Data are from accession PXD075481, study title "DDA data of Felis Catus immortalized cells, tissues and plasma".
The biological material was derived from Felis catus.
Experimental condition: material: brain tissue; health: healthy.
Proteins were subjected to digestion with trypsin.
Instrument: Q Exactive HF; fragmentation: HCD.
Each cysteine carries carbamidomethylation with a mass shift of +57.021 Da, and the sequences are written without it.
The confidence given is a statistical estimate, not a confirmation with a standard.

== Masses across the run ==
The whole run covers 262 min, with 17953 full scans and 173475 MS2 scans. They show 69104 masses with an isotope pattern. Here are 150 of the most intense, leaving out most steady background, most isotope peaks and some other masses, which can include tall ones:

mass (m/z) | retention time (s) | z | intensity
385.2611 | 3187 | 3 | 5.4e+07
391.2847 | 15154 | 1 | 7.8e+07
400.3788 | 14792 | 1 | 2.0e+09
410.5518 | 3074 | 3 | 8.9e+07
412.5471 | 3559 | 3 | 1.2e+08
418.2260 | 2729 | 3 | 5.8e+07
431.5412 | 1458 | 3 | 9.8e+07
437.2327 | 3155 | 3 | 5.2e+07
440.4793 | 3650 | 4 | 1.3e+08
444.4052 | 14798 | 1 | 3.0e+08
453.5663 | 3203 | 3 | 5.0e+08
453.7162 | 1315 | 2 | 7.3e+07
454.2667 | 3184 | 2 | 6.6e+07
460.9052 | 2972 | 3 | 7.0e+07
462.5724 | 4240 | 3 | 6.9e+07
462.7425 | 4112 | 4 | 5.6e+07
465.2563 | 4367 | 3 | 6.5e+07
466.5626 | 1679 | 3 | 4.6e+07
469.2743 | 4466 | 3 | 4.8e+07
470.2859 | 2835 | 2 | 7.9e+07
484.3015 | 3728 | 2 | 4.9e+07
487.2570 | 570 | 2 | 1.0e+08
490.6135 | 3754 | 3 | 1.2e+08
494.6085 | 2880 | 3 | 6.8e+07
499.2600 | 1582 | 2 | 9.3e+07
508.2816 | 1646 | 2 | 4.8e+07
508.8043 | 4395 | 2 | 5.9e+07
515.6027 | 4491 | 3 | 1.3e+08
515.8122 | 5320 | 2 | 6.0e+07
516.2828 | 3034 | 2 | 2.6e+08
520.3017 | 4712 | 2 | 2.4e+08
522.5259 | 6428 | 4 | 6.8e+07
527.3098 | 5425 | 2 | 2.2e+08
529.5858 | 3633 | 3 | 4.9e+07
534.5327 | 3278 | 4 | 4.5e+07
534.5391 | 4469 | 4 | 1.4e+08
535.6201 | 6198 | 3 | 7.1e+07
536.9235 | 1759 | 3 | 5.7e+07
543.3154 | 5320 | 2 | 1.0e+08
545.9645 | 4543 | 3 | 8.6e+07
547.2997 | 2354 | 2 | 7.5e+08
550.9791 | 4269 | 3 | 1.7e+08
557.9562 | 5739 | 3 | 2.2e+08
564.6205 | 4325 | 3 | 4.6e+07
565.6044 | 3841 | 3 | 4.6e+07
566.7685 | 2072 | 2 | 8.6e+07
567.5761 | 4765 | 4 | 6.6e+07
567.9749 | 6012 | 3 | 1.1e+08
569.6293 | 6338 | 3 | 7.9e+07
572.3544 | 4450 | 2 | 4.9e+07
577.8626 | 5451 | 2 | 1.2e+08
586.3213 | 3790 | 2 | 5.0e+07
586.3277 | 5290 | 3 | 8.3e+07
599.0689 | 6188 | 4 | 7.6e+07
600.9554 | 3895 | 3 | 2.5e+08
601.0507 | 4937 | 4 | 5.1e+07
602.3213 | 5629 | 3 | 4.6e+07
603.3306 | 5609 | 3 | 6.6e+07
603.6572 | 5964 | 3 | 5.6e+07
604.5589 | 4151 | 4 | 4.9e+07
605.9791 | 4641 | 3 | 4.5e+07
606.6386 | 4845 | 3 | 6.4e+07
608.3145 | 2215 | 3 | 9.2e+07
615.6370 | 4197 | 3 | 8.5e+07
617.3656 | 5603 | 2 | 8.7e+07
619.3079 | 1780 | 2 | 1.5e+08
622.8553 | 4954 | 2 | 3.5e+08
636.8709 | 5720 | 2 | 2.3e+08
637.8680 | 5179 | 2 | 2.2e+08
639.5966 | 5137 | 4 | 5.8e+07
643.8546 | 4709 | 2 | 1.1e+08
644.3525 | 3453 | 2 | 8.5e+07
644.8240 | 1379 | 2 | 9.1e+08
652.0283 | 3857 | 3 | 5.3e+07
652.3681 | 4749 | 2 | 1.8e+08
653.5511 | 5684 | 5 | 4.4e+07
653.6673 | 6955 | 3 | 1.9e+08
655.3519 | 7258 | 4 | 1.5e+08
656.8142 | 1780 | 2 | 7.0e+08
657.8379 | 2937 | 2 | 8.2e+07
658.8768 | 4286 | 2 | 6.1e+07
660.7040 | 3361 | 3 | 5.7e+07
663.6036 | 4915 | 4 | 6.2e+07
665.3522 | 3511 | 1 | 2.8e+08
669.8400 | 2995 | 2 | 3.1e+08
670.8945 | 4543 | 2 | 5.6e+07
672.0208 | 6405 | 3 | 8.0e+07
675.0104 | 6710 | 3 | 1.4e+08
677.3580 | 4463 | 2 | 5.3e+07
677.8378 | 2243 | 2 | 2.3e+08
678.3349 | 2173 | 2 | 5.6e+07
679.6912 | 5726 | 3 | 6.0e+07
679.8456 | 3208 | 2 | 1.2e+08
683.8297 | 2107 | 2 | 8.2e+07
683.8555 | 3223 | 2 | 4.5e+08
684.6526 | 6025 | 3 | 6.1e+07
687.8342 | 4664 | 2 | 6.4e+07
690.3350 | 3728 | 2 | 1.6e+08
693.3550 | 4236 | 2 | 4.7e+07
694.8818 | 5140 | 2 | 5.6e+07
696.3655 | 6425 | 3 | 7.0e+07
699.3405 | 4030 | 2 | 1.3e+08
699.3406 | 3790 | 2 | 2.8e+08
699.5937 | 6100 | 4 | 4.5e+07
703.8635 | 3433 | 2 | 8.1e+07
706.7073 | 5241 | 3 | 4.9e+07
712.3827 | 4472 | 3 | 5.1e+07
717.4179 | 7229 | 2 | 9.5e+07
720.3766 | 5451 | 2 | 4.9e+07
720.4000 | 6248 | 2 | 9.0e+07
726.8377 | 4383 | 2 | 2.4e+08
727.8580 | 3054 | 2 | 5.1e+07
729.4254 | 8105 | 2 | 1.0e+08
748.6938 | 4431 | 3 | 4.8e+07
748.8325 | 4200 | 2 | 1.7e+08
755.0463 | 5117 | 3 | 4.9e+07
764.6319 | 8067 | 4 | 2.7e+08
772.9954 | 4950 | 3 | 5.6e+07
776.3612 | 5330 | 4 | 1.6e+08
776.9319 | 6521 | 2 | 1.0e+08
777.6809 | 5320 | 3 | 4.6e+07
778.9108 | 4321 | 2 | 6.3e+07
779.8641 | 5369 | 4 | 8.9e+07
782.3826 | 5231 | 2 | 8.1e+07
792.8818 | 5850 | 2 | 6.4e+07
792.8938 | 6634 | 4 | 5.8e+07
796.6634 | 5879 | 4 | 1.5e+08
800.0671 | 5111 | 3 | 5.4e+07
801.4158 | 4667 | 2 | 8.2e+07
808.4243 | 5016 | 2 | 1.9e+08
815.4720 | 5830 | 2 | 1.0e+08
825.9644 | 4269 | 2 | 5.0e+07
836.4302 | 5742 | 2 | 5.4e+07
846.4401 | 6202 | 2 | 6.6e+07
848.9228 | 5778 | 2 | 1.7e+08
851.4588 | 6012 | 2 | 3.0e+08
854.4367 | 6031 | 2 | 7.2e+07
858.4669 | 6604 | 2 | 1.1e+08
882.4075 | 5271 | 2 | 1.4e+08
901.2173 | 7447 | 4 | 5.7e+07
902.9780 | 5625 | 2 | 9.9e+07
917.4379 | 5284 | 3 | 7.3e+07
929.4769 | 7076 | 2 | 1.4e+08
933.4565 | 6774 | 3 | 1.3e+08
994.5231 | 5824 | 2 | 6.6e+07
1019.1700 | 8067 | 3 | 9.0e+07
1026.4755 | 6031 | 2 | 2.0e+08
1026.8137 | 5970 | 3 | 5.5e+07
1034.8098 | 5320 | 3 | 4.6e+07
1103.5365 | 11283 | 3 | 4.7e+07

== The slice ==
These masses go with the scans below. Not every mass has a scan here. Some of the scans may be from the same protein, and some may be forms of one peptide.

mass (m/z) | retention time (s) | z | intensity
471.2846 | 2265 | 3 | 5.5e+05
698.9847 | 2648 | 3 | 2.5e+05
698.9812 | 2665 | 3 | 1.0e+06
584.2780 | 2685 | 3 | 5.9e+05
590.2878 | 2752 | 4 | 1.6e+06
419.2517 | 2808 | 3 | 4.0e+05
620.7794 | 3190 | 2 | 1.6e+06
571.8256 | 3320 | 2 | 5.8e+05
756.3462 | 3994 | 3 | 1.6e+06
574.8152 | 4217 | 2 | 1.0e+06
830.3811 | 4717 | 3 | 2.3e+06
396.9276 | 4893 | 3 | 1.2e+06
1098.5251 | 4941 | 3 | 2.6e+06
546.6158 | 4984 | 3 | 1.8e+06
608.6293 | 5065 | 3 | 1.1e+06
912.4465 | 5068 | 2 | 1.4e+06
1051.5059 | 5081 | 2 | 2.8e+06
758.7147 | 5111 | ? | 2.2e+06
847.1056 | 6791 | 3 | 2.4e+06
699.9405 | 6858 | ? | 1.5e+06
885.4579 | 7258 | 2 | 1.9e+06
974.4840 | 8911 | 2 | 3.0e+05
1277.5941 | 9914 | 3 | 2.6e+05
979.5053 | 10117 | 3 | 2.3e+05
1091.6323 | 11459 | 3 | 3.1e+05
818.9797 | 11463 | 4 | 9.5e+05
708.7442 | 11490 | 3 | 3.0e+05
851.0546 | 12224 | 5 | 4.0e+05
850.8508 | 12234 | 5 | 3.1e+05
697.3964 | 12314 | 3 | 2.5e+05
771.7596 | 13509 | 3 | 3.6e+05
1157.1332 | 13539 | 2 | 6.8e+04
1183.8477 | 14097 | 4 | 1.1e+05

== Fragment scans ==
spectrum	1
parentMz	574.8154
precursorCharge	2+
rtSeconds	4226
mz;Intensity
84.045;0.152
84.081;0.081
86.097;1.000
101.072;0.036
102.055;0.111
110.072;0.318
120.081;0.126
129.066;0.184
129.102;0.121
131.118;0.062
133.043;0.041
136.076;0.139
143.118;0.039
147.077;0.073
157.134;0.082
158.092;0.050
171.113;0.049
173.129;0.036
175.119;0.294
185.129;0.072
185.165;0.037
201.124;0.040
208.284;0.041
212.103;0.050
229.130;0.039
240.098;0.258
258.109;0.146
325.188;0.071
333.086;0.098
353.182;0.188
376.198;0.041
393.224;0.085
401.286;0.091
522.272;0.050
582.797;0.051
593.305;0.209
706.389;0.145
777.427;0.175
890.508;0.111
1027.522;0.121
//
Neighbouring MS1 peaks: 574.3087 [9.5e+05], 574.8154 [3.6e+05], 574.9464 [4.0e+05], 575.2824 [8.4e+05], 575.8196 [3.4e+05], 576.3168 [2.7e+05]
Possible sequences: {"EQLAIAEFAR picked at isotope +1": "90%"}
Labelled peaks: L/I immonium = 86.097, y1 = 175.119, b2-H2O = 240.098, y5 = 593.305, b3-H2O = 353.182, y7 = 777.427, E-H2O immonium = 84.045, b2 = 258.109, y6 = 706.389, F immonium = 120.081, y8 = 890.508, a1 = 102.055, y3 = 393.224, int LA-CO = 157.134, int LA = 185.129, y1-NH3 = 158.092, y4 = 522.272, y3-NH3 = 376.198, y2-NH3 = 229.130, Q immonium = 101.072

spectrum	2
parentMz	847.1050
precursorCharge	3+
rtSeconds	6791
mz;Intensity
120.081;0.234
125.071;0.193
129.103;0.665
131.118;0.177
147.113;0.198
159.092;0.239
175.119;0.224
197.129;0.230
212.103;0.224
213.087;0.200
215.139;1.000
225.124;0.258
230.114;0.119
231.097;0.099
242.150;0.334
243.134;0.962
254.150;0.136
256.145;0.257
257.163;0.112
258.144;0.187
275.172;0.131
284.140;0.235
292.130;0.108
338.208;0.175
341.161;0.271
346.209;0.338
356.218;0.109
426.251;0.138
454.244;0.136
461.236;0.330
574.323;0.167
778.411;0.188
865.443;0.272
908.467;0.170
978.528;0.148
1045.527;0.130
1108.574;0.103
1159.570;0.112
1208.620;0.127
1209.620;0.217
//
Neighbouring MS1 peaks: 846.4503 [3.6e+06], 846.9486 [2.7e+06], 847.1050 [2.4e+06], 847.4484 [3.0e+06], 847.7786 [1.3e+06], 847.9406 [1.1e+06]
Possible sequences: {"KTPWGIIEVENLNHCEFALLR": "60%", "other": "40%"}
Labelled peaks: W immonium = 159.092, F immonium = 120.081, y1 = 175.119, y7 = 908.467, y8 = 1045.527, y9 = 1159.570

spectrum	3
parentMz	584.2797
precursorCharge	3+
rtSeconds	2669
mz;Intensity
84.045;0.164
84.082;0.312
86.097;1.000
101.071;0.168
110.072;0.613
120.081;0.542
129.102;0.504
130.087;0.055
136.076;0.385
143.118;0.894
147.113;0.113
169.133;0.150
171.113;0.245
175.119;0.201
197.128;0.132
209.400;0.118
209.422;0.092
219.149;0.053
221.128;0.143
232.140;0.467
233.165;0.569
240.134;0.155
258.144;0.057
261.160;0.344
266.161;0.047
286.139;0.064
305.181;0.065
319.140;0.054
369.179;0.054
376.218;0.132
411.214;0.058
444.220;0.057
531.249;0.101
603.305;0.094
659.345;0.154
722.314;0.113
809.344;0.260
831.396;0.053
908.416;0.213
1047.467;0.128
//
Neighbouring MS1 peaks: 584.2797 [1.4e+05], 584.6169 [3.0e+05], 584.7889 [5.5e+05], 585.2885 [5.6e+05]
Possible sequences: {"AVDGITFSEGDKSPDGR": "99%"}
Labelled peaks: L/I immonium = 86.097, a2 = 143.118, F immonium = 120.081, y2 = 232.140, K-NH3 immonium = 84.082, b2 = 171.113, y1 = 175.119, E-H2O immonium = 84.045, y6 = 659.345, y10 = 1047.467, y5 = 531.249, b3 = 286.139, a3 = 258.144, y4 = 444.220, y8 = 831.396

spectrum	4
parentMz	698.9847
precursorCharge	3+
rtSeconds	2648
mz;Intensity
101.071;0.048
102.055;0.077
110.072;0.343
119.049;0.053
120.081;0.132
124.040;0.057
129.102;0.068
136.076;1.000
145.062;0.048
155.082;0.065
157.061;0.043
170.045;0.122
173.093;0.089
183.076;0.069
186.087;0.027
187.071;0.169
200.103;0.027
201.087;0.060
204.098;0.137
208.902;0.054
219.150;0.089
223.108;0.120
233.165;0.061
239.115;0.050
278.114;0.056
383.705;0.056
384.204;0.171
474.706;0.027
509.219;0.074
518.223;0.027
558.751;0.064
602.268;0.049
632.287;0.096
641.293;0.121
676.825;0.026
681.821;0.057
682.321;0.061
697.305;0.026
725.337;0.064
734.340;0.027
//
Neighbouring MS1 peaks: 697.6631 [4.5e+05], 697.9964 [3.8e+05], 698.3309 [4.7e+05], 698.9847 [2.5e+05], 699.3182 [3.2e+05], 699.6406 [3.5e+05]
Possible sequences: {"FVHTNWTGHGGSVSSSSYNA": "60%", "other": "40%"}
Labelled peaks: Y immonium = 136.076, H immonium = 110.072, b3 = 384.204, y2-NH3 = 187.071, y2 = 204.098, F immonium = 120.081, b12 2+ = 641.293, b12-H2O 2+ = 632.287, a2 = 219.150, b14-H2O 2+ = 725.337, b13-NH3 2+ = 682.321, b13-H2O 2+ = 681.821, int YN = 278.114, int HT = 239.115, int GS = 145.062, b14 2+ = 734.340, y2-H2O = 186.087

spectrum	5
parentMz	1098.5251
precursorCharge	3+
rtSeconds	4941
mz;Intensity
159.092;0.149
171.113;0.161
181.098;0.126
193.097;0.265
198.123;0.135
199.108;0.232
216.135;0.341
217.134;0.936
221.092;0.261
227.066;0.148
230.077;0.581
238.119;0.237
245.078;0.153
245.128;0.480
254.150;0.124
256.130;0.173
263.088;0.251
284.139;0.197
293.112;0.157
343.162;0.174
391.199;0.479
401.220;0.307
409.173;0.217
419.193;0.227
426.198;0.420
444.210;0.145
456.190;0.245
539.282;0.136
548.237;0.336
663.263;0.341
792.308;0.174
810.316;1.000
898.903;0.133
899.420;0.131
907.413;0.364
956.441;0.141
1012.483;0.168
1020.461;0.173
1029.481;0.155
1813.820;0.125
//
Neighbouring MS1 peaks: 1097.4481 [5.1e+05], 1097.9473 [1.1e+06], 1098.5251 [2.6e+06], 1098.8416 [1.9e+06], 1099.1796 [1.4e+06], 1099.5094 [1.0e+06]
Possible sequences: no peptide assigned

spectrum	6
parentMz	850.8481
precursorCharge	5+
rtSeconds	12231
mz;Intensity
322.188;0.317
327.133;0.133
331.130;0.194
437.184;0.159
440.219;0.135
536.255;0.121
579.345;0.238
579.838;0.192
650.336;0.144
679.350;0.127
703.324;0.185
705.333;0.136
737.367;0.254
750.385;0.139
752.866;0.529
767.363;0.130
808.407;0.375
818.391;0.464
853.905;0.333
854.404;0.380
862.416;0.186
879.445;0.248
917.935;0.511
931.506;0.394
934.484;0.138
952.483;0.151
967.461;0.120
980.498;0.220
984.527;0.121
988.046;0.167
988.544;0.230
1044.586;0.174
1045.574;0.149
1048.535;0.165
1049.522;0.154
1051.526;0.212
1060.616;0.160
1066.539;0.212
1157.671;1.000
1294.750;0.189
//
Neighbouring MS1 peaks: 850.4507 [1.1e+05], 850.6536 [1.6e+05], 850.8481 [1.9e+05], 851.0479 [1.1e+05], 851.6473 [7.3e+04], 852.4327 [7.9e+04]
Possible sequences: {"AHLTSAADIWSHDVMAQVQVLLYYLQHPPISFAELKR picked at isotope +2": "85%", "AHLTSAADIWSHDVMAQVQ(deam)VLLYYLQHPPISFAELKR picked at isotope +1": "5%"}
Labelled peaks for the leading candidate: y10 = 1157.671, b14 2+ = 752.866, b17 2+ = 917.935, b15 2+ = 818.391, y15 2+ = 931.506, b16 2+ isotope = 854.404, b16 2+ = 853.905, b3 = 322.188, y10 2+ = 579.345, y16 2+ isotope = 988.544, b10 = 1066.539, y11 = 1294.750, b13 2+ = 703.324, y17 2+ = 1044.586, y16 2+ = 988.046, b10-H2O = 1048.535, y9 = 1060.616, int LYY = 440.219, int YY = 327.133, b8 = 767.363, b18 2+ = 967.461

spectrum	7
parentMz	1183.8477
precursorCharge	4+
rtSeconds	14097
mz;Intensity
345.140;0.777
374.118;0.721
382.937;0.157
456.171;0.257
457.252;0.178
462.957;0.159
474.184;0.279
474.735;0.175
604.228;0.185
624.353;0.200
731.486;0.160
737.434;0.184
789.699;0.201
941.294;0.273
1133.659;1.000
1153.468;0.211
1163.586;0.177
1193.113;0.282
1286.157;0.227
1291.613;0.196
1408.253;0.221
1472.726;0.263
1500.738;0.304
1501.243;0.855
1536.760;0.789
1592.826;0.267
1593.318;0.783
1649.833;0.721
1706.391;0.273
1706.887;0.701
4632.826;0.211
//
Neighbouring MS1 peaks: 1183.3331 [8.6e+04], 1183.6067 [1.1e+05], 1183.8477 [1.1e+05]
Possible sequences: none found

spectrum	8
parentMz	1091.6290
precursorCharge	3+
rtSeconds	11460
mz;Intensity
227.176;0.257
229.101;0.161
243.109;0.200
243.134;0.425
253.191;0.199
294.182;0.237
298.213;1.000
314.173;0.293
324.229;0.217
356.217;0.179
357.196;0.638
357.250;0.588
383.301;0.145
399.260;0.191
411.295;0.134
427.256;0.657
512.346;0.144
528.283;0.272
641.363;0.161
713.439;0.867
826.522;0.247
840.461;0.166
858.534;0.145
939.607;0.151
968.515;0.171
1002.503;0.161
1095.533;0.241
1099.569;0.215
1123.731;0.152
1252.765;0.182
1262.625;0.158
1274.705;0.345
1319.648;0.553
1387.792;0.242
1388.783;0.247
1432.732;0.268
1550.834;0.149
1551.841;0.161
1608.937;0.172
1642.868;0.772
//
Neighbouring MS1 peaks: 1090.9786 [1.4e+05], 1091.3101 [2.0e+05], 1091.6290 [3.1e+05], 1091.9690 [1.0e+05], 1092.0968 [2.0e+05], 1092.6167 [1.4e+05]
Possible sequences: {"KLVLSGFLASEEIYIN(deam)QLEALLLPMKPLK picked at isotope +1": "65%", "KLVLSGFLASEEIYINQ(deam)LEALLLPMKPLK picked at isotope +1": "20%", "KLVLSGFLASEEIYINQLEALLLPMKPLK picked at isotope +2": "5%"}
Labelled peaks for the leading candidate: int ALL = 298.213, y6 = 713.439, int LEAL = 427.256, int PMK = 357.196, y3 = 357.250, b12 = 1274.705, int LEA = 314.173, y7 = 826.522, b13 = 1387.792, b3-NH3 = 324.229, y11 = 1252.765, y14 = 1608.937, b14 isotope = 1551.841, y10 = 1123.731, y8 = 939.607, b14 = 1550.834, b8 = 858.534, int ALLL = 411.295

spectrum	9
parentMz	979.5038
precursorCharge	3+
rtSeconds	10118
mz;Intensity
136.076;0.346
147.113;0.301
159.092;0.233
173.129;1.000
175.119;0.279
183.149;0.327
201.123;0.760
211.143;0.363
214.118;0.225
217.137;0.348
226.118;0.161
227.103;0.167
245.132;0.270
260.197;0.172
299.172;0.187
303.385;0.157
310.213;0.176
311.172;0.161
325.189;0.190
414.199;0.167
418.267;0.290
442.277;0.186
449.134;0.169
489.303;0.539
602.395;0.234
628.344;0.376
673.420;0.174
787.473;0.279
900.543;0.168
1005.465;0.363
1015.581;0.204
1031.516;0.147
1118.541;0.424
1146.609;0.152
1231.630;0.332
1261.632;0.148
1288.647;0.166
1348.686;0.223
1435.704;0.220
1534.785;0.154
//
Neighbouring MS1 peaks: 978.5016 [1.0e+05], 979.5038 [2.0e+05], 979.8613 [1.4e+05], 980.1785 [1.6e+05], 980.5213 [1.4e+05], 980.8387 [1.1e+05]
Possible sequences: {"TVFDANNKDILLMLSDMDINAIAGTLK": "99%"}
Labelled peaks: a2 = 173.129, b2 = 201.123, y5 = 489.303, b10 = 1118.541, b9 = 1005.465, int LM-CO = 217.137, b11 = 1231.630, y1 = 147.113, y4 = 418.267, y8 = 787.473, int LM = 245.132, y6 = 602.395, y13 = 1348.686, y10 = 1015.581, int INA = 299.172, y7 = 673.420, y2 = 260.197, int SDMD = 449.134, y9 = 900.543, int DINA = 414.199, b24 2+ = 1288.647, y11 = 1146.609, y12 = 1261.632

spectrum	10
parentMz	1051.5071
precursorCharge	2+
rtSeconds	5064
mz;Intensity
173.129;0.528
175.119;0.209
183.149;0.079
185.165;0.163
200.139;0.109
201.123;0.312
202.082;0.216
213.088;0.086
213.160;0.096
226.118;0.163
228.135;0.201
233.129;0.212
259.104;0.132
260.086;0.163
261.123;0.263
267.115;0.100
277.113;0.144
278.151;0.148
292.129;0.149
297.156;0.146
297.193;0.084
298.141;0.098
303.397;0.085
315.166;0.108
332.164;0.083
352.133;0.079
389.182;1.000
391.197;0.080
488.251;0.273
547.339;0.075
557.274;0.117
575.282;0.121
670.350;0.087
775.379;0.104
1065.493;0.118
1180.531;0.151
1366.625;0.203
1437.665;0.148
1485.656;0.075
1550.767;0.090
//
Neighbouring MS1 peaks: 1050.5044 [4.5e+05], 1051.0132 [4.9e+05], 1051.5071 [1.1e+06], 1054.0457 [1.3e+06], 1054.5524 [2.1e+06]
Possible sequences: {"MYGAELASVDFQQASEEAR": "90%"}
Labelled peaks: y1 = 175.119, y12 = 1366.625, y10 = 1180.531, y13 = 1437.665, y9 = 1065.493, a2 = 267.115, y14 = 1550.767, b3 = 352.133

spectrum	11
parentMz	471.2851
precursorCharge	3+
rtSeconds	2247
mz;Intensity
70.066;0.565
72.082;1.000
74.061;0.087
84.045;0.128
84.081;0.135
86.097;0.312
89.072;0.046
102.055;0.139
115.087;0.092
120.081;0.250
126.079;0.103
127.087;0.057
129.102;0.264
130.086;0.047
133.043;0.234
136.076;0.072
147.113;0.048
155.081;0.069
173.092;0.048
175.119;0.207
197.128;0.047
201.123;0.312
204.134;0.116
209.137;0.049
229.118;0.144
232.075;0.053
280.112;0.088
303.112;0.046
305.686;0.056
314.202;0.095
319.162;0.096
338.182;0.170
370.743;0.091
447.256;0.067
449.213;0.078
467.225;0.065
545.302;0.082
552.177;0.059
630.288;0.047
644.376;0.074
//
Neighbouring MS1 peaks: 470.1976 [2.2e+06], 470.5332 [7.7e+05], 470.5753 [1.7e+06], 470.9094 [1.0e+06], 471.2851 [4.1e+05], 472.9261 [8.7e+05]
Possible sequences: {"RKQELLVEIQR": "60%", "other": "40%"}
Labelled peaks: V immonium = 72.082, L/I immonium = 86.097, y1 = 175.119, E immonium = 102.055, K-NH3 immonium = 84.081, E-H2O immonium = 84.045, y4 = 545.302, y5 = 644.376

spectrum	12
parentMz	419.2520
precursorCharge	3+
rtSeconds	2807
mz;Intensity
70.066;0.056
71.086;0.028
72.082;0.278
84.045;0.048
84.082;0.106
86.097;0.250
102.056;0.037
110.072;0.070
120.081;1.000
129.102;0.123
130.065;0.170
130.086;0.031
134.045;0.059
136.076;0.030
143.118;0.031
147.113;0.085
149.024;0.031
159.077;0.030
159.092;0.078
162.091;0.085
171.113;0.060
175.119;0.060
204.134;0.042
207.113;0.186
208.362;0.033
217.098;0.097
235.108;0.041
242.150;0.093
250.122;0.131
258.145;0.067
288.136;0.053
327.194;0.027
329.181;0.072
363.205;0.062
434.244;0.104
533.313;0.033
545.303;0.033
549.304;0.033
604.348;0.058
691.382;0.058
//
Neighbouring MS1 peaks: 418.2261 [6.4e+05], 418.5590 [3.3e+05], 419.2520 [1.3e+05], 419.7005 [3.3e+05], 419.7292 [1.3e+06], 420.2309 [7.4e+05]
Possible sequences: {"KQELLVEIQR": "50%", "other": "50%"}
Labelled peaks: b2-H2O 2+ = 120.081, V immonium = 72.082, L/I immonium = 86.097, K-NH3 immonium = 84.082, int IQ = 242.150, y1 = 175.119, E-H2O immonium = 84.045, E immonium = 102.056, y4 = 545.303

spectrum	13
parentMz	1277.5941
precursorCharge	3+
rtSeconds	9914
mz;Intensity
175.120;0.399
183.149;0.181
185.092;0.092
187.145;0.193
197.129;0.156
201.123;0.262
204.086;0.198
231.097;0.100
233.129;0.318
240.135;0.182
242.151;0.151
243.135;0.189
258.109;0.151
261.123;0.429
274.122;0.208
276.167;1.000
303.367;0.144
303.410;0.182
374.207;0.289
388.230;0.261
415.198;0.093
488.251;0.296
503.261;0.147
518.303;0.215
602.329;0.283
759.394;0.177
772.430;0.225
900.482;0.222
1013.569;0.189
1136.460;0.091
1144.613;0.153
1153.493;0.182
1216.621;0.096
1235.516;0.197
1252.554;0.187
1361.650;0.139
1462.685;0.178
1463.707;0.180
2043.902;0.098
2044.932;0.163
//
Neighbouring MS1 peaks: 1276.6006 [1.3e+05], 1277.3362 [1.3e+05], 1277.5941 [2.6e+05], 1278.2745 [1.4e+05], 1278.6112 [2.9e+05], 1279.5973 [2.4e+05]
Possible sequences: {"QAEEDSHLDGAVPIPAASGNGADDLQQMIQAVVDNVR": "90%"}
Labelled peaks: y1 = 175.120, y5 = 602.329, y3 = 388.230, y7 = 772.430, y8 = 900.482, b12-NH3 = 1235.516, y9 = 1013.569, b12 = 1252.554, b11 = 1153.493, int PAA = 240.135, b14 = 1462.685, y10 = 1144.613, y4 = 503.261, b11-NH3 = 1136.460

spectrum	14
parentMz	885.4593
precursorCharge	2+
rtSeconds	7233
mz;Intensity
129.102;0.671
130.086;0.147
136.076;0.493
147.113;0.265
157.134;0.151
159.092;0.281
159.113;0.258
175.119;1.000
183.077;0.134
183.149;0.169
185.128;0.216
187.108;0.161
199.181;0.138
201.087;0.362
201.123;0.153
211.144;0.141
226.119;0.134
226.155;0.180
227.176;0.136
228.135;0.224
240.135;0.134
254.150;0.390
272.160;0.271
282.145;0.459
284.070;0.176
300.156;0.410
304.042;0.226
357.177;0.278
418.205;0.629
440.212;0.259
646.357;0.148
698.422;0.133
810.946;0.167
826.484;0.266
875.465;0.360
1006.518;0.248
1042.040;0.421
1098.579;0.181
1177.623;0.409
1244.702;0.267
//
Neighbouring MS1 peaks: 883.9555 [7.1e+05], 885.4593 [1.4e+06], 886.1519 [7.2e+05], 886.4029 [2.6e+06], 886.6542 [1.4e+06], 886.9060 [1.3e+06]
Possible sequences: {"TGFDFNIMVVGQSGLGK": "60%", "other": "40%"}
Labelled peaks: y1-H2O = 129.102, y9-H2O = 826.484, y1 = 147.113, y2-NH3 = 187.108, y7 = 646.357, y1-NH3 = 130.086

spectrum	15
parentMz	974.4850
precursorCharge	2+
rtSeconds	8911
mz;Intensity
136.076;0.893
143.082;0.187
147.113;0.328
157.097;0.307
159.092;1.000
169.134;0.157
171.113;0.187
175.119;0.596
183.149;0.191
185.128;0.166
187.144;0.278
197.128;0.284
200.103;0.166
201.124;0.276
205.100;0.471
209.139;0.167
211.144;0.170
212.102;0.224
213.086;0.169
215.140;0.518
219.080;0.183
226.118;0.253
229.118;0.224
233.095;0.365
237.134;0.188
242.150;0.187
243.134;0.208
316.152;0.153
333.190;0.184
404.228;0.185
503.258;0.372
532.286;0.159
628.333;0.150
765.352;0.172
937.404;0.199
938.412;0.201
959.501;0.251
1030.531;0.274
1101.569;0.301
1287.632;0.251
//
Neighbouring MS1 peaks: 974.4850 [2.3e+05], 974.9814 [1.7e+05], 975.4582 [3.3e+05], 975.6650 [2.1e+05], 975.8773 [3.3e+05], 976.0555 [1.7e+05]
Possible sequences: {"TMLDSLWAAGQELQAWK": "99%"}
Labelled peaks: W immonium = 159.092, a2 = 205.100, b2 = 233.095, y1 = 147.113, y10 = 1101.569, y9 = 1030.531, y8 = 959.501, y11 = 1287.632, y3 = 404.228, y2 = 333.190, int AAG = 200.103, y4 = 532.286, int LDS = 316.152

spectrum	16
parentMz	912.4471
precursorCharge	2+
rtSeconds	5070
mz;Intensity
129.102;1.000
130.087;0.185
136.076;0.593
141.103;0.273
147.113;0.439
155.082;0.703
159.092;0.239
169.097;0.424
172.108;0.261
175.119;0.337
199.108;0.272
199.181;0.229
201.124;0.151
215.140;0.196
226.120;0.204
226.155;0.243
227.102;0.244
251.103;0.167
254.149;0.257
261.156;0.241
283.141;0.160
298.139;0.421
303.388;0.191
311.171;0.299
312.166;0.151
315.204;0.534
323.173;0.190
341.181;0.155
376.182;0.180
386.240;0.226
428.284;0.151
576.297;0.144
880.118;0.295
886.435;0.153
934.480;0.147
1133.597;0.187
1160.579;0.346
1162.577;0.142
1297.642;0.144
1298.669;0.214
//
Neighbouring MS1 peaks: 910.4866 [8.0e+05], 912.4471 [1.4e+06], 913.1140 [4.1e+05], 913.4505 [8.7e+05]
Possible sequences: {"DYFGAHTYELLANPGR": "60%", "RRVTEECFIQEDNK": "10%", "other": "30%"}
Labelled peaks for the leading candidate: Y immonium = 136.076, y1 = 175.119, y10 = 1133.597, a2 = 251.103, y3-NH3 = 312.166

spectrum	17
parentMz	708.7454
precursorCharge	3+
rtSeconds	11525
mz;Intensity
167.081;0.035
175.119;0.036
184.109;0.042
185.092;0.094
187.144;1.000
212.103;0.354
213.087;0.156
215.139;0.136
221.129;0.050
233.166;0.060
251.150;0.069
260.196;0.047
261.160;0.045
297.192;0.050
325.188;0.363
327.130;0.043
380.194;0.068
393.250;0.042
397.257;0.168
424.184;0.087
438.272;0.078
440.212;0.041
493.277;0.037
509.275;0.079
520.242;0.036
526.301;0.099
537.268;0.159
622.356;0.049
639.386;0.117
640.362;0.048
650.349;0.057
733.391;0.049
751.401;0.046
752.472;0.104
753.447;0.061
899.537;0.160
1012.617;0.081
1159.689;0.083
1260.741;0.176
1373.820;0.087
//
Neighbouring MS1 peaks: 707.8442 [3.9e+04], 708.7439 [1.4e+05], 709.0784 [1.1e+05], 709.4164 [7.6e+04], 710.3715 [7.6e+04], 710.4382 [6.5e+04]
Possible sequences: {"TLPDPNLITFLFLLEHLK": "99%"}
Labelled peaks: a2 = 187.144, int PNL = 325.188, int PN = 212.103, y10 = 1260.741, y3 = 397.257, y7 = 899.537, int PDPNL = 537.268, int PD = 213.087, b2 = 215.139, y5 = 639.386, y6 = 752.472, y4 = 526.301, int PD-CO = 185.092, int PDPN = 424.184, y11 = 1373.820, y9 = 1159.689, y8 = 1012.617, y4-NH3 = 509.275, int PNLI = 438.272, int HL = 251.150, int LEH = 380.194, int FL-CO = 233.166, int PDPNLI = 650.349, b7-H2O = 733.391, y5-NH3 = 622.356, y2 = 260.196, b7 = 751.401, int FL = 261.160, int DPN = 327.130, int PN-CO = 184.109, int DPNL = 440.212, int LLEH = 493.277

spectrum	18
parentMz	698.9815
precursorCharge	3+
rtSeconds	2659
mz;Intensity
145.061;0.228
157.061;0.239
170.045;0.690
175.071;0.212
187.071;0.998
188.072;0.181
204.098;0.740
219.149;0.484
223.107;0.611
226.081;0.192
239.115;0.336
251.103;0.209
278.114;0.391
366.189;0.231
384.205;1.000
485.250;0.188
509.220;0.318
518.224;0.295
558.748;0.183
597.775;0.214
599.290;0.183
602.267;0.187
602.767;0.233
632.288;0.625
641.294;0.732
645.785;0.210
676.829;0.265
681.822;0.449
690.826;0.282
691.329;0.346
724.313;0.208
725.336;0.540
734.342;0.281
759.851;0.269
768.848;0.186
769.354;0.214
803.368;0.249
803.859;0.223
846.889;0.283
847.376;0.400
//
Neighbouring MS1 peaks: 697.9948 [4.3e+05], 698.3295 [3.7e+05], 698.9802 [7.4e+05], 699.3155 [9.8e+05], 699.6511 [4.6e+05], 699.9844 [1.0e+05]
Possible sequences: {"FVHTNWTGHGGSVSSSSYNA": "90%"}
Labelled peaks: b3 = 384.205, y2-NH3 = 187.071, y2 = 204.098, b12 2+ = 641.294, b12-H2O 2+ = 632.288, int SY-CO = 223.107, b14-H2O 2+ = 725.336, a2 = 219.149, b13-H2O 2+ = 681.822, int YN = 278.114, b13 2+ isotope = 691.329, int HT = 239.115, b13 2+ = 690.826, b14 2+ = 734.342, int SS-H2O = 157.061, b3-H2O = 366.189, int GS = 145.061, b15-H2O 2+ isotope = 769.354, b11 2+ = 597.775, int SS = 175.071, int SY = 251.103, b4 = 485.250, b15-H2O 2+ = 768.848, b5 = 599.290

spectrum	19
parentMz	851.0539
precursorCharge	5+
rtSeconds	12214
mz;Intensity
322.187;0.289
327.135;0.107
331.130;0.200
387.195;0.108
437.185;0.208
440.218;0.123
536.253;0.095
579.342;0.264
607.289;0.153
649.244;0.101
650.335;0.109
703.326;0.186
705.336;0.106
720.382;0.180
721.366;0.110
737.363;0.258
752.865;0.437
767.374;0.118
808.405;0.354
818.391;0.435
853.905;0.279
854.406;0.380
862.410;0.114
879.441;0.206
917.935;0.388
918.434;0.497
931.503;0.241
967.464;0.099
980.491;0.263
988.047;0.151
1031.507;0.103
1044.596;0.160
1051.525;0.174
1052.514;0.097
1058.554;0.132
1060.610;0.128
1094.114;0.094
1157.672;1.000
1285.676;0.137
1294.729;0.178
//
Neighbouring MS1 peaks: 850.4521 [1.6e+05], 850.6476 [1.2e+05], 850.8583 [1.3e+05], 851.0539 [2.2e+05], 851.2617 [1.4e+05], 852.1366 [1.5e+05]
Possible sequences: {"AHLTSAADIWSHDVMAQVQVLLYYLQHPPISFAELKR picked at isotope +3": "90%"}
Labelled peaks: y10 = 1157.672, b17 2+ isotope = 918.434, b14 2+ = 752.865, b15 2+ = 818.391, b17 2+ = 917.935, b16 2+ isotope = 854.406, b3 = 322.187, b16 2+ = 853.905, y10 2+ = 579.342, y15 2+ = 931.503, b13 2+ = 703.326, y11 = 1294.729, y17 2+ = 1044.596, y16 2+ = 988.047, y9 = 1060.610, int LYY = 440.218, b8 = 767.374, int YY = 327.135, b19 2+ = 1031.507, b18 2+ = 967.464, y18 2+ = 1094.114

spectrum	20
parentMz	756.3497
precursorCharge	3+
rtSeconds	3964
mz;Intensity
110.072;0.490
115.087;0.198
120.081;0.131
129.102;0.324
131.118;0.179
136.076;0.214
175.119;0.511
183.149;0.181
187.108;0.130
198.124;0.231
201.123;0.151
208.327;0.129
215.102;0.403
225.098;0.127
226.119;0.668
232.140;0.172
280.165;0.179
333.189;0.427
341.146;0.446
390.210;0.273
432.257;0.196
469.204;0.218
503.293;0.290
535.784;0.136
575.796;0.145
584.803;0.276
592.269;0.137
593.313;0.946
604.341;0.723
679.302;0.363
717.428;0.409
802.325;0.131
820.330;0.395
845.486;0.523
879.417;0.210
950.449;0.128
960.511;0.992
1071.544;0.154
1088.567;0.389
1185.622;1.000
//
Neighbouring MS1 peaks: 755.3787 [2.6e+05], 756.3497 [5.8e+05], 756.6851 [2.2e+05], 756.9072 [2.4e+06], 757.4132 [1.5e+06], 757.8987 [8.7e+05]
Possible sequences: {"HSFMSTEPLSAEASLSSDSQR": "90%"}
Labelled peaks: y1 = 175.119, H immonium = 110.072, b7 = 820.330, y6 = 679.302, y3 = 390.210, y8 = 879.417, y5 = 592.269, b7-H2O = 802.325, F immonium = 120.081, y9 = 950.449, b2 = 225.098
Further peaks fit a co-eluting peptide: VDLPQDQLTAVTGR (2+), giving b2 = 215.102, y2 = 232.140, y3 = 333.189, y4 = 432.257, y5 = 503.293, y6 = 604.341, y7 = 717.428, y8 = 845.486, y9 = 960.511, y10 = 1088.567, y11 = 1185.622

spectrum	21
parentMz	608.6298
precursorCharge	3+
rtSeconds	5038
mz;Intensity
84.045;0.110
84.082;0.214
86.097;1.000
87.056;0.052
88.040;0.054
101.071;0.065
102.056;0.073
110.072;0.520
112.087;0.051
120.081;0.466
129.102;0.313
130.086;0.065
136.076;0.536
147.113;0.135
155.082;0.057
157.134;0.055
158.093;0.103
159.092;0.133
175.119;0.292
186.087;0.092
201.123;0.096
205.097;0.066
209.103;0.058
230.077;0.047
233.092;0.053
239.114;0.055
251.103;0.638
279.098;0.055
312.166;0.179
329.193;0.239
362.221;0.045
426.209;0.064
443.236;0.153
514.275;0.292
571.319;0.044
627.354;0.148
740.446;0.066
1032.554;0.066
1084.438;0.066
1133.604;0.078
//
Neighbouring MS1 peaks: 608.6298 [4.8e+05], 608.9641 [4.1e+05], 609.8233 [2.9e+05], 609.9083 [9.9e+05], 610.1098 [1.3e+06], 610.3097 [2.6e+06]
Possible sequences: {"DYFGAHTYELLANPGR": "99%"}
Labelled peaks: L/I immonium = 86.097, a2 = 251.103, Y immonium = 136.076, H immonium = 110.072, F immonium = 120.081, y5 = 514.275, y1 = 175.119, y3 = 329.193, y3-NH3 = 312.166, y4 = 443.236, y6 = 627.354, E-H2O immonium = 84.045, y1-NH3 = 158.093, int AN = 186.087, y10 = 1133.604, E immonium = 102.056, b9 = 1084.438, y7 = 740.446, int FG = 205.097, y9 = 1032.554, y4-NH3 = 426.209, int AH = 209.103, int PG = 155.082, int HT = 239.114, b2 = 279.098, a1 = 88.040, N immonium = 87.056, R-NH3 immonium = 112.087

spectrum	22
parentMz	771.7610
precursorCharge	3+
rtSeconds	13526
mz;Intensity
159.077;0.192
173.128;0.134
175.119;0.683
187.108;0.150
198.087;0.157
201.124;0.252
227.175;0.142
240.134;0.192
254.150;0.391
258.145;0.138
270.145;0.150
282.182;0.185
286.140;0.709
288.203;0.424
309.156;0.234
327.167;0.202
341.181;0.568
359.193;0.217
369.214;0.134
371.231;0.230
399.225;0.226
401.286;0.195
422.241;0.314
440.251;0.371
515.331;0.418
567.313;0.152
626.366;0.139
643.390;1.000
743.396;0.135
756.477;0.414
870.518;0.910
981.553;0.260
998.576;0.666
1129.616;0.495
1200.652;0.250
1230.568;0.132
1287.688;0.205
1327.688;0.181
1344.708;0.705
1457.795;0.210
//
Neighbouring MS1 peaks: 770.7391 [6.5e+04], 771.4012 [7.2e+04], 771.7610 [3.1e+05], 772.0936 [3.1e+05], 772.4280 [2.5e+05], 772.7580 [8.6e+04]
Possible sequences: {"ASISVLGDILGSAMQNIQNLLR": "99%"}
Labelled peaks: y5 = 643.390, y7 = 870.518, int LGD = 286.140, y12 = 1344.708, y1 = 175.119, y8 = 998.576, b4-H2O = 341.181, y9 = 1129.616, y2 = 288.203, y4 = 515.331, y6 = 756.477, b3-H2O = 254.150, b5-H2O = 440.251, y8-NH3 = 981.553, int SI = 201.124, y10 = 1200.652, int ILGS = 371.231, int LGDI = 399.225, b4 = 359.193, y13 = 1457.795, y11 = 1287.688, y3 = 401.286, int LGS-H2O = 240.134, b2 = 159.077, y12-NH3 = 1327.688, int SV = 187.108, int IL = 227.175, y5-NH3 = 626.366, int LGS = 258.145, b8 = 743.396, int SI-CO = 173.128

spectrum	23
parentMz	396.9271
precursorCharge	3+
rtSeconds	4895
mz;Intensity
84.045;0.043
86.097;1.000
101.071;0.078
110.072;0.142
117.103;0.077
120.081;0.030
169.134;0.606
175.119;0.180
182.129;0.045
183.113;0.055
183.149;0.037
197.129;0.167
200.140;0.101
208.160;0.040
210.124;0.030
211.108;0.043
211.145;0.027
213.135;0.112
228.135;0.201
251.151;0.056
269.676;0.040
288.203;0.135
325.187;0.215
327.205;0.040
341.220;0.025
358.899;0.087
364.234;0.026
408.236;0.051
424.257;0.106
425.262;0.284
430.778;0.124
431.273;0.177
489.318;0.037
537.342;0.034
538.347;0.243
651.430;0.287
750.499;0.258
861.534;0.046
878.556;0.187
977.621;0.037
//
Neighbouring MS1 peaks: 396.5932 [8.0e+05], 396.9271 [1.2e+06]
Possible sequences: {"IPVQVLLHLR picked at isotope +1": "99%"}
Labelled peaks: L/I immonium = 86.097, int PV-CO = 169.134, y5 = 651.430, y3 = 425.262, y6 = 750.499, y4 = 538.347, int PVQ = 325.187, int VQ = 228.135, y7 = 878.556, y1 = 175.119, y7-NH3 2+ = 431.273, int PV = 197.129, H immonium = 110.072, y2 = 288.203, y3 2+ = 213.135, int PVQV = 424.257, int VQ-CO = 200.140, y9 3+ = 358.899, Q immonium = 101.071, int LH = 251.151, y3-NH3 = 408.236, y7-NH3 = 861.534, Q-NH3 immonium = 84.045, int VQV = 327.205, y4 2+ = 269.676, a2 = 183.149, y8 2+ = 489.318, y8 = 977.621, b5 = 537.342, b2 = 211.145, int LLH = 364.234, int QVL = 341.220

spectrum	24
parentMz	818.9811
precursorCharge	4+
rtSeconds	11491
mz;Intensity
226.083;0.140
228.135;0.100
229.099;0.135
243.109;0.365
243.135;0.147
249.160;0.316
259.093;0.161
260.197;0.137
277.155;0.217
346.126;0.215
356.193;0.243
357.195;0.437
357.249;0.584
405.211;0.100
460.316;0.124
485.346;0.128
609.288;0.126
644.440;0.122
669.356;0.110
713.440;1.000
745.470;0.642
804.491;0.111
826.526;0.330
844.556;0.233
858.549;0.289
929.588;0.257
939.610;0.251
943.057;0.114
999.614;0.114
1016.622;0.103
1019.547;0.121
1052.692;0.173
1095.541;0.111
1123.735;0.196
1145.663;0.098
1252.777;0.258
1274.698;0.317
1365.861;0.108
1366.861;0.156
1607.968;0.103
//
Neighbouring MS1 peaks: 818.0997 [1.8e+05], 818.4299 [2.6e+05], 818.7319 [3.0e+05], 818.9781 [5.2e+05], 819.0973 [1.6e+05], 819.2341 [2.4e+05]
Possible sequences: {"KLVLSGFLASEEIYINQLEALLLPMKPLK picked at isotope +2": "95%"}
Labelled peaks: y6 = 713.440, b7 = 745.470, y3 = 357.249, int PMK = 357.195, int NQ = 243.109, y7 = 826.526, b12 = 1274.698, int IY-CO = 249.160, b8 = 858.549, y11 = 1252.777, b9 = 929.588, y8 = 939.610, int INQ = 356.193, int IY = 277.155, int SEE = 346.126, y10 = 1123.735, y9 = 1052.692, int EE = 259.093, y12 isotope = 1366.861, int EI = 243.135, y2 = 260.197, y4 = 485.346, y14 2+ = 804.491, y12 = 1365.861, y14 = 1607.968, b10 = 1016.622, int IN = 228.135, b11 = 1145.663

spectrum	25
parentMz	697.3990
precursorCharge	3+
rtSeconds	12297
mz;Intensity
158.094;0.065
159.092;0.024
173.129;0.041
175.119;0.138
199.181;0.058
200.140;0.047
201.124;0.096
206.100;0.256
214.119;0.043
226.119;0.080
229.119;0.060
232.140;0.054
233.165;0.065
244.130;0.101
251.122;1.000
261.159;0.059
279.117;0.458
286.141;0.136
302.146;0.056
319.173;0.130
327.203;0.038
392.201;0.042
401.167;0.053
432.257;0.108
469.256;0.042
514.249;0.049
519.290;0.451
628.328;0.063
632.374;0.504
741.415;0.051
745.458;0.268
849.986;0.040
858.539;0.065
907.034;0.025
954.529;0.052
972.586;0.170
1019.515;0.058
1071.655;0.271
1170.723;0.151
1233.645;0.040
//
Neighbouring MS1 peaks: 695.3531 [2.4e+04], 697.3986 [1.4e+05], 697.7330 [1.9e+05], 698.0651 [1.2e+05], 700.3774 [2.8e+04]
Possible sequences: {"MFIGDLDKVVNLLLSLSGR": "99%"}
Labelled peaks: a2 = 251.122, y6 = 632.374, b2 = 279.117, y5 = 519.290, y10 = 1071.655, y7 = 745.458, y9 = 972.586, y11 = 1170.723, y1 = 175.119, int IGD = 286.141, y3 = 319.173, y4 = 432.257, int DK = 244.130, int LS = 201.124, y1-NH3 = 158.094, int FI-CO = 233.165, y8 = 858.539, int DL = 229.119, int FI = 261.159, y3-NH3 = 302.146, y2 = 232.140, int GDLD = 401.167, int VN = 214.119, b3 = 392.201, int LS-CO = 173.129, y16 2+ = 849.986, int VNL = 327.203

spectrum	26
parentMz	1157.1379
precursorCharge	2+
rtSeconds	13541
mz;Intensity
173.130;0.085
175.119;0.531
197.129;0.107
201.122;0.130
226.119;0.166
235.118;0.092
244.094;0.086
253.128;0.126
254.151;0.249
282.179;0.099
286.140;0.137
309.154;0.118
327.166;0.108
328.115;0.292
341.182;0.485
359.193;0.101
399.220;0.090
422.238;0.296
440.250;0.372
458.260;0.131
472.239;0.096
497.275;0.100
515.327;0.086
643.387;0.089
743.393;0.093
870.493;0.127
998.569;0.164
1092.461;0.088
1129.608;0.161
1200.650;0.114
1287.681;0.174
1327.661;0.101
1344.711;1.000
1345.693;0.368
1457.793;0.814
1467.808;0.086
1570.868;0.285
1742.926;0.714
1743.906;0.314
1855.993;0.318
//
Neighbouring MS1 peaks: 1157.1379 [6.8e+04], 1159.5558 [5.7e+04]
The same neutral mass as scan 22, in a different charge state and at about the same time. The peaks in common include that scan's y4, y5, y8, y9, y10, y11, y12 and y13.
Possible sequences: {"ASISVLGDILGSAMQNIQNLLR": "99%"}
Labelled peaks: y12 = 1344.711, y13 = 1457.793, y16 = 1742.926, y1 = 175.119, b4-H2O = 341.182, b5-H2O = 440.250, y17 = 1855.993, y14 = 1570.868, b3-H2O = 254.151, y11 = 1287.681, y8 = 998.569, y9 = 1129.608, int LGD = 286.140, b5 = 458.260, int SI = 201.122, y10 = 1200.650, b4 = 359.193, y12-NH3 = 1327.661, b8 = 743.393, int LGDI = 399.220, y5 = 643.387, y4 = 515.327, int SI-CO = 173.130

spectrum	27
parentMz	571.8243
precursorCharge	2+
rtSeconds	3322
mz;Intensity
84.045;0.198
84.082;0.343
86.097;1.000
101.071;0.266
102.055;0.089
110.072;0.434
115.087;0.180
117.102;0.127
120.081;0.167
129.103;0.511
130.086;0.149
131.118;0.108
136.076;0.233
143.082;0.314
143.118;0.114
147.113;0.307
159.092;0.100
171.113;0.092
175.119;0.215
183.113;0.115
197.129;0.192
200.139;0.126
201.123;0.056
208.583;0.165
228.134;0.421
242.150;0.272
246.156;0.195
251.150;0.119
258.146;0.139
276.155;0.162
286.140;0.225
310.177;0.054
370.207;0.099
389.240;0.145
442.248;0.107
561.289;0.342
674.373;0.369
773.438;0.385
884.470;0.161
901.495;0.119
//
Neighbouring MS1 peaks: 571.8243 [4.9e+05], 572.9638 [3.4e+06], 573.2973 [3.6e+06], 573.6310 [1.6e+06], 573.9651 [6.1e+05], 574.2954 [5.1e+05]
Possible sequences: {"AAVQVLGDIEK": "99%"}
Labelled peaks: L/I immonium = 86.097, y1-H2O = 129.103, int VQ = 228.134, y7 = 773.438, y6 = 674.373, K-NH3 immonium = 84.082, y5 = 561.289, b2 = 143.082, y1 = 147.113, b3 = 242.150, Q immonium = 101.071, int LGD = 286.140, E-H2O immonium = 84.045, a2 = 115.087, y2 = 276.155, y8-NH3 = 884.470, y1-NH3 = 130.086, y3 = 389.240, y2-H2O = 258.146, int VQ-CO = 200.139, y8 = 901.495, int AV-CO = 143.118, y8-H2O 2+ = 442.248, b4 = 370.207, int AV = 171.113, E immonium = 102.055

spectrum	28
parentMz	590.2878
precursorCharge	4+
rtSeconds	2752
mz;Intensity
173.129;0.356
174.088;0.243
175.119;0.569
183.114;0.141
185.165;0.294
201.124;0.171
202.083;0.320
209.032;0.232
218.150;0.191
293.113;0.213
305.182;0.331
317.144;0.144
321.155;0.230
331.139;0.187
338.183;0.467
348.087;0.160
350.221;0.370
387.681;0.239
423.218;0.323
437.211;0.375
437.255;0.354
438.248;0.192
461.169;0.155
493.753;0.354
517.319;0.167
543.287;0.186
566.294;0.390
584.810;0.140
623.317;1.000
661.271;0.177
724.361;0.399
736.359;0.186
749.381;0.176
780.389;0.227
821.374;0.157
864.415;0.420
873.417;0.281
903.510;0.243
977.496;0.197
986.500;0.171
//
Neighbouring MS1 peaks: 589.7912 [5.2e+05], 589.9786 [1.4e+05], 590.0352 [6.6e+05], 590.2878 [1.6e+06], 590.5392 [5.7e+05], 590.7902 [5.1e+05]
Possible sequences: not identified

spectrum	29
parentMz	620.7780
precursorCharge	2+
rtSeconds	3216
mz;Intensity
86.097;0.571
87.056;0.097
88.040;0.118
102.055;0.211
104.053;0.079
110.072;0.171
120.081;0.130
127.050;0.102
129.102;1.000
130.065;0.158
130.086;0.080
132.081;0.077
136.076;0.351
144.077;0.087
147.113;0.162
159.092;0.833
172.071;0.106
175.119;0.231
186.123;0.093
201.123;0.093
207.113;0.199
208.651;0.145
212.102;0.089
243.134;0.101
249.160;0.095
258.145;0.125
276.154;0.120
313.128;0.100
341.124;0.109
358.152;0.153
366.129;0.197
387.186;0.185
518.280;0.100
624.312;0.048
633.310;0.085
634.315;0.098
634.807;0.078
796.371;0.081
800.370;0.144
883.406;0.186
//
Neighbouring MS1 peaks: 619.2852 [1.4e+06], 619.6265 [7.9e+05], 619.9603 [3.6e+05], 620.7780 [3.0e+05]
Possible sequences: {"NGWSYDIEEK": "99%"}
Labelled peaks: y1-H2O = 129.102, W immonium = 159.092, L/I immonium = 86.097, Y immonium = 136.076, E immonium = 102.055, int SYD = 366.129, y7 = 883.406, y3-H2O = 387.186, y1 = 147.113, b3 = 358.152, y2-H2O = 258.145, y2 = 276.154, D immonium = 88.040, b3-NH3 = 341.124, b2 = 172.071, int IE = 243.134, y4 = 518.280, a1 = 87.056, a2 = 144.077, y5 = 633.310, y6 = 796.371, y1-NH3 = 130.086

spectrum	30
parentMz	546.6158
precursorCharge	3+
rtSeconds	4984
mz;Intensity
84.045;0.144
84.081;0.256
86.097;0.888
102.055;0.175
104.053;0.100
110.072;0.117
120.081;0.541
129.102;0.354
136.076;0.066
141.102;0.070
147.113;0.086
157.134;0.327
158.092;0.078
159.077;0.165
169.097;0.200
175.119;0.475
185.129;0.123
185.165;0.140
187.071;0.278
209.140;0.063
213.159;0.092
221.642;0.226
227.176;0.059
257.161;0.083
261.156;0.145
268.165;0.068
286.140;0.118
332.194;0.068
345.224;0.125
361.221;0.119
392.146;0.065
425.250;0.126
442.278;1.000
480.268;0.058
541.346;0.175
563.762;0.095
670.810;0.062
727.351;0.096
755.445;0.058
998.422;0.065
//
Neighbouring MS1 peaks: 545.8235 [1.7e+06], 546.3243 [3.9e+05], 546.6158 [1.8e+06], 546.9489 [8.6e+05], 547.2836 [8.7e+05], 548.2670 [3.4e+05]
Possible sequences: {"MKAEFFEDVVPAVR": "90%"}
Labelled peaks: y4 = 442.278, F immonium = 120.081, y1 = 175.119, K-NH3 immonium = 84.081, y4 2+ = 221.642, int PA = 169.097, E immonium = 102.055, y5 = 541.346, E-H2O immonium = 84.045, y4-NH3 = 425.250, y3 = 345.224, M immonium = 104.053, y2-NH3 = 257.161, y1-NH3 = 158.092, int PA-CO = 141.102, int VPA = 268.165, int FED = 392.146, b8 = 998.422, y7 = 755.445

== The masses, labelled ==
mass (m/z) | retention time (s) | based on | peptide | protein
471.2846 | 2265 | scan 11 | RKQELLVEIQR (uncertain) | CYTH2, if the peptide is right
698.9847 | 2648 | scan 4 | FVHTNWTGHGGSVSSSSYNA (uncertain) | PGD, if the peptide is right
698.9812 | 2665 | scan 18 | FVHTNWTGHGGSVSSSSYNA | PGD
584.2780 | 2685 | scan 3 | AVDGITFSEGDKSPDGR | NCAM2
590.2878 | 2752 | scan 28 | unknown | -
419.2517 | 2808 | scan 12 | KQELLVEIQR (only a guess) | CYTH2, if the peptide is right
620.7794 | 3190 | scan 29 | NGWSYDIEEK | NDUFS4
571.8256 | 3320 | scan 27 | AAVQVLGDIEK | MMUT
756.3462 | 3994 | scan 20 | HSFMSTEPLSAEASLSSDSQR | RUNDC3A
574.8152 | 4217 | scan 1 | EQLAIAEFAR picked at isotope +1 | TCP1
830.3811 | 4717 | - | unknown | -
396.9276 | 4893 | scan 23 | IPVQVLLHLR picked at isotope +1 | GNL1
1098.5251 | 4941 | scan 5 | unknown | -
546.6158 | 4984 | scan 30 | MKAEFFEDVVPAVR | OTUD1
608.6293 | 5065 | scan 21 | DYFGAHTYELLANPGR | PGD
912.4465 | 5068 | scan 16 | DYFGAHTYELLANPGR (uncertain) | PGD, if the peptide is right
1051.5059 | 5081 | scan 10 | MYGAELASVDFQQASEEAR | SERPINB1
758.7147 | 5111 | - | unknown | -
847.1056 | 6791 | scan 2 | KTPWGIIEVENLNHCEFALLR (uncertain) | SEPTIN3, if the peptide is right
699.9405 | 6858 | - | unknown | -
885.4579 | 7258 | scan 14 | TGFDFNIMVVGQSGLGK (uncertain) | SEPTIN3, if the peptide is right
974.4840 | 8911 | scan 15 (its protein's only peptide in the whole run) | TMLDSLWAAGQELQAWK | TKFC (rests on one peptide)
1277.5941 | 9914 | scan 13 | QAEEDSHLDGAVPIPAASGNGADDLQQMIQAVVDNVR | OTUD1
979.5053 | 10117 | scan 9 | TVFDANNKDILLMLSDMDINAIAGTLK | ABR
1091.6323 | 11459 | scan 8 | KLVLSGFLASEEIYIN(deam)QLEALLLPMKPLK picked at isotope +1 (uncertain) | ABR
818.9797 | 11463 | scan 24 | KLVLSGFLASEEIYINQLEALLLPMKPLK picked at isotope +2 | ABR
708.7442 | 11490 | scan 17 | TLPDPNLITFLFLLEHLK | ABR
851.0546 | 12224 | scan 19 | AHLTSAADIWSHDVMAQVQVLLYYLQHPPISFAELKR picked at isotope +3 | ABR
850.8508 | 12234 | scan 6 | AHLTSAADIWSHDVMAQVQVLLYYLQHPPISFAELKR picked at isotope +2 | ABR
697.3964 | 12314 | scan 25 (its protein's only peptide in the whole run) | MFIGDLDKVVNLLLSLSGR | SHROOM3 (rests on one peptide)
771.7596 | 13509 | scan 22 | ASISVLGDILGSAMQNIQNLLR | A2M
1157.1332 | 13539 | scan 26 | ASISVLGDILGSAMQNIQNLLR | A2M
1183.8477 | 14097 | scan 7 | unknown | -

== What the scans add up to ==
- Scans 6, 8, 9, 17, 19 and 24: 4 peptides of Active breakpoint cluster region-related protein (ABR, A0ABI8ANQ3). These scans cover residues 421-449, 1024-1050, 1091-1108 and 1142-1178 of its 1187 residues.
- Scans 13 and 30: 2 peptides of Enolase-phosphatase E1 (OTUD1, A0ABI7Z127). These scans cover residues 167-203 and 232-245 of its 366 residues.
- Scans 18 and 21: 2 peptides of 6-phosphogluconate dehydrogenase, decarboxylating (PGD, A0ABI8A0Y7). These scans cover residues 448-483 of its 483 residues. Scans 4 and 16 may belong here too.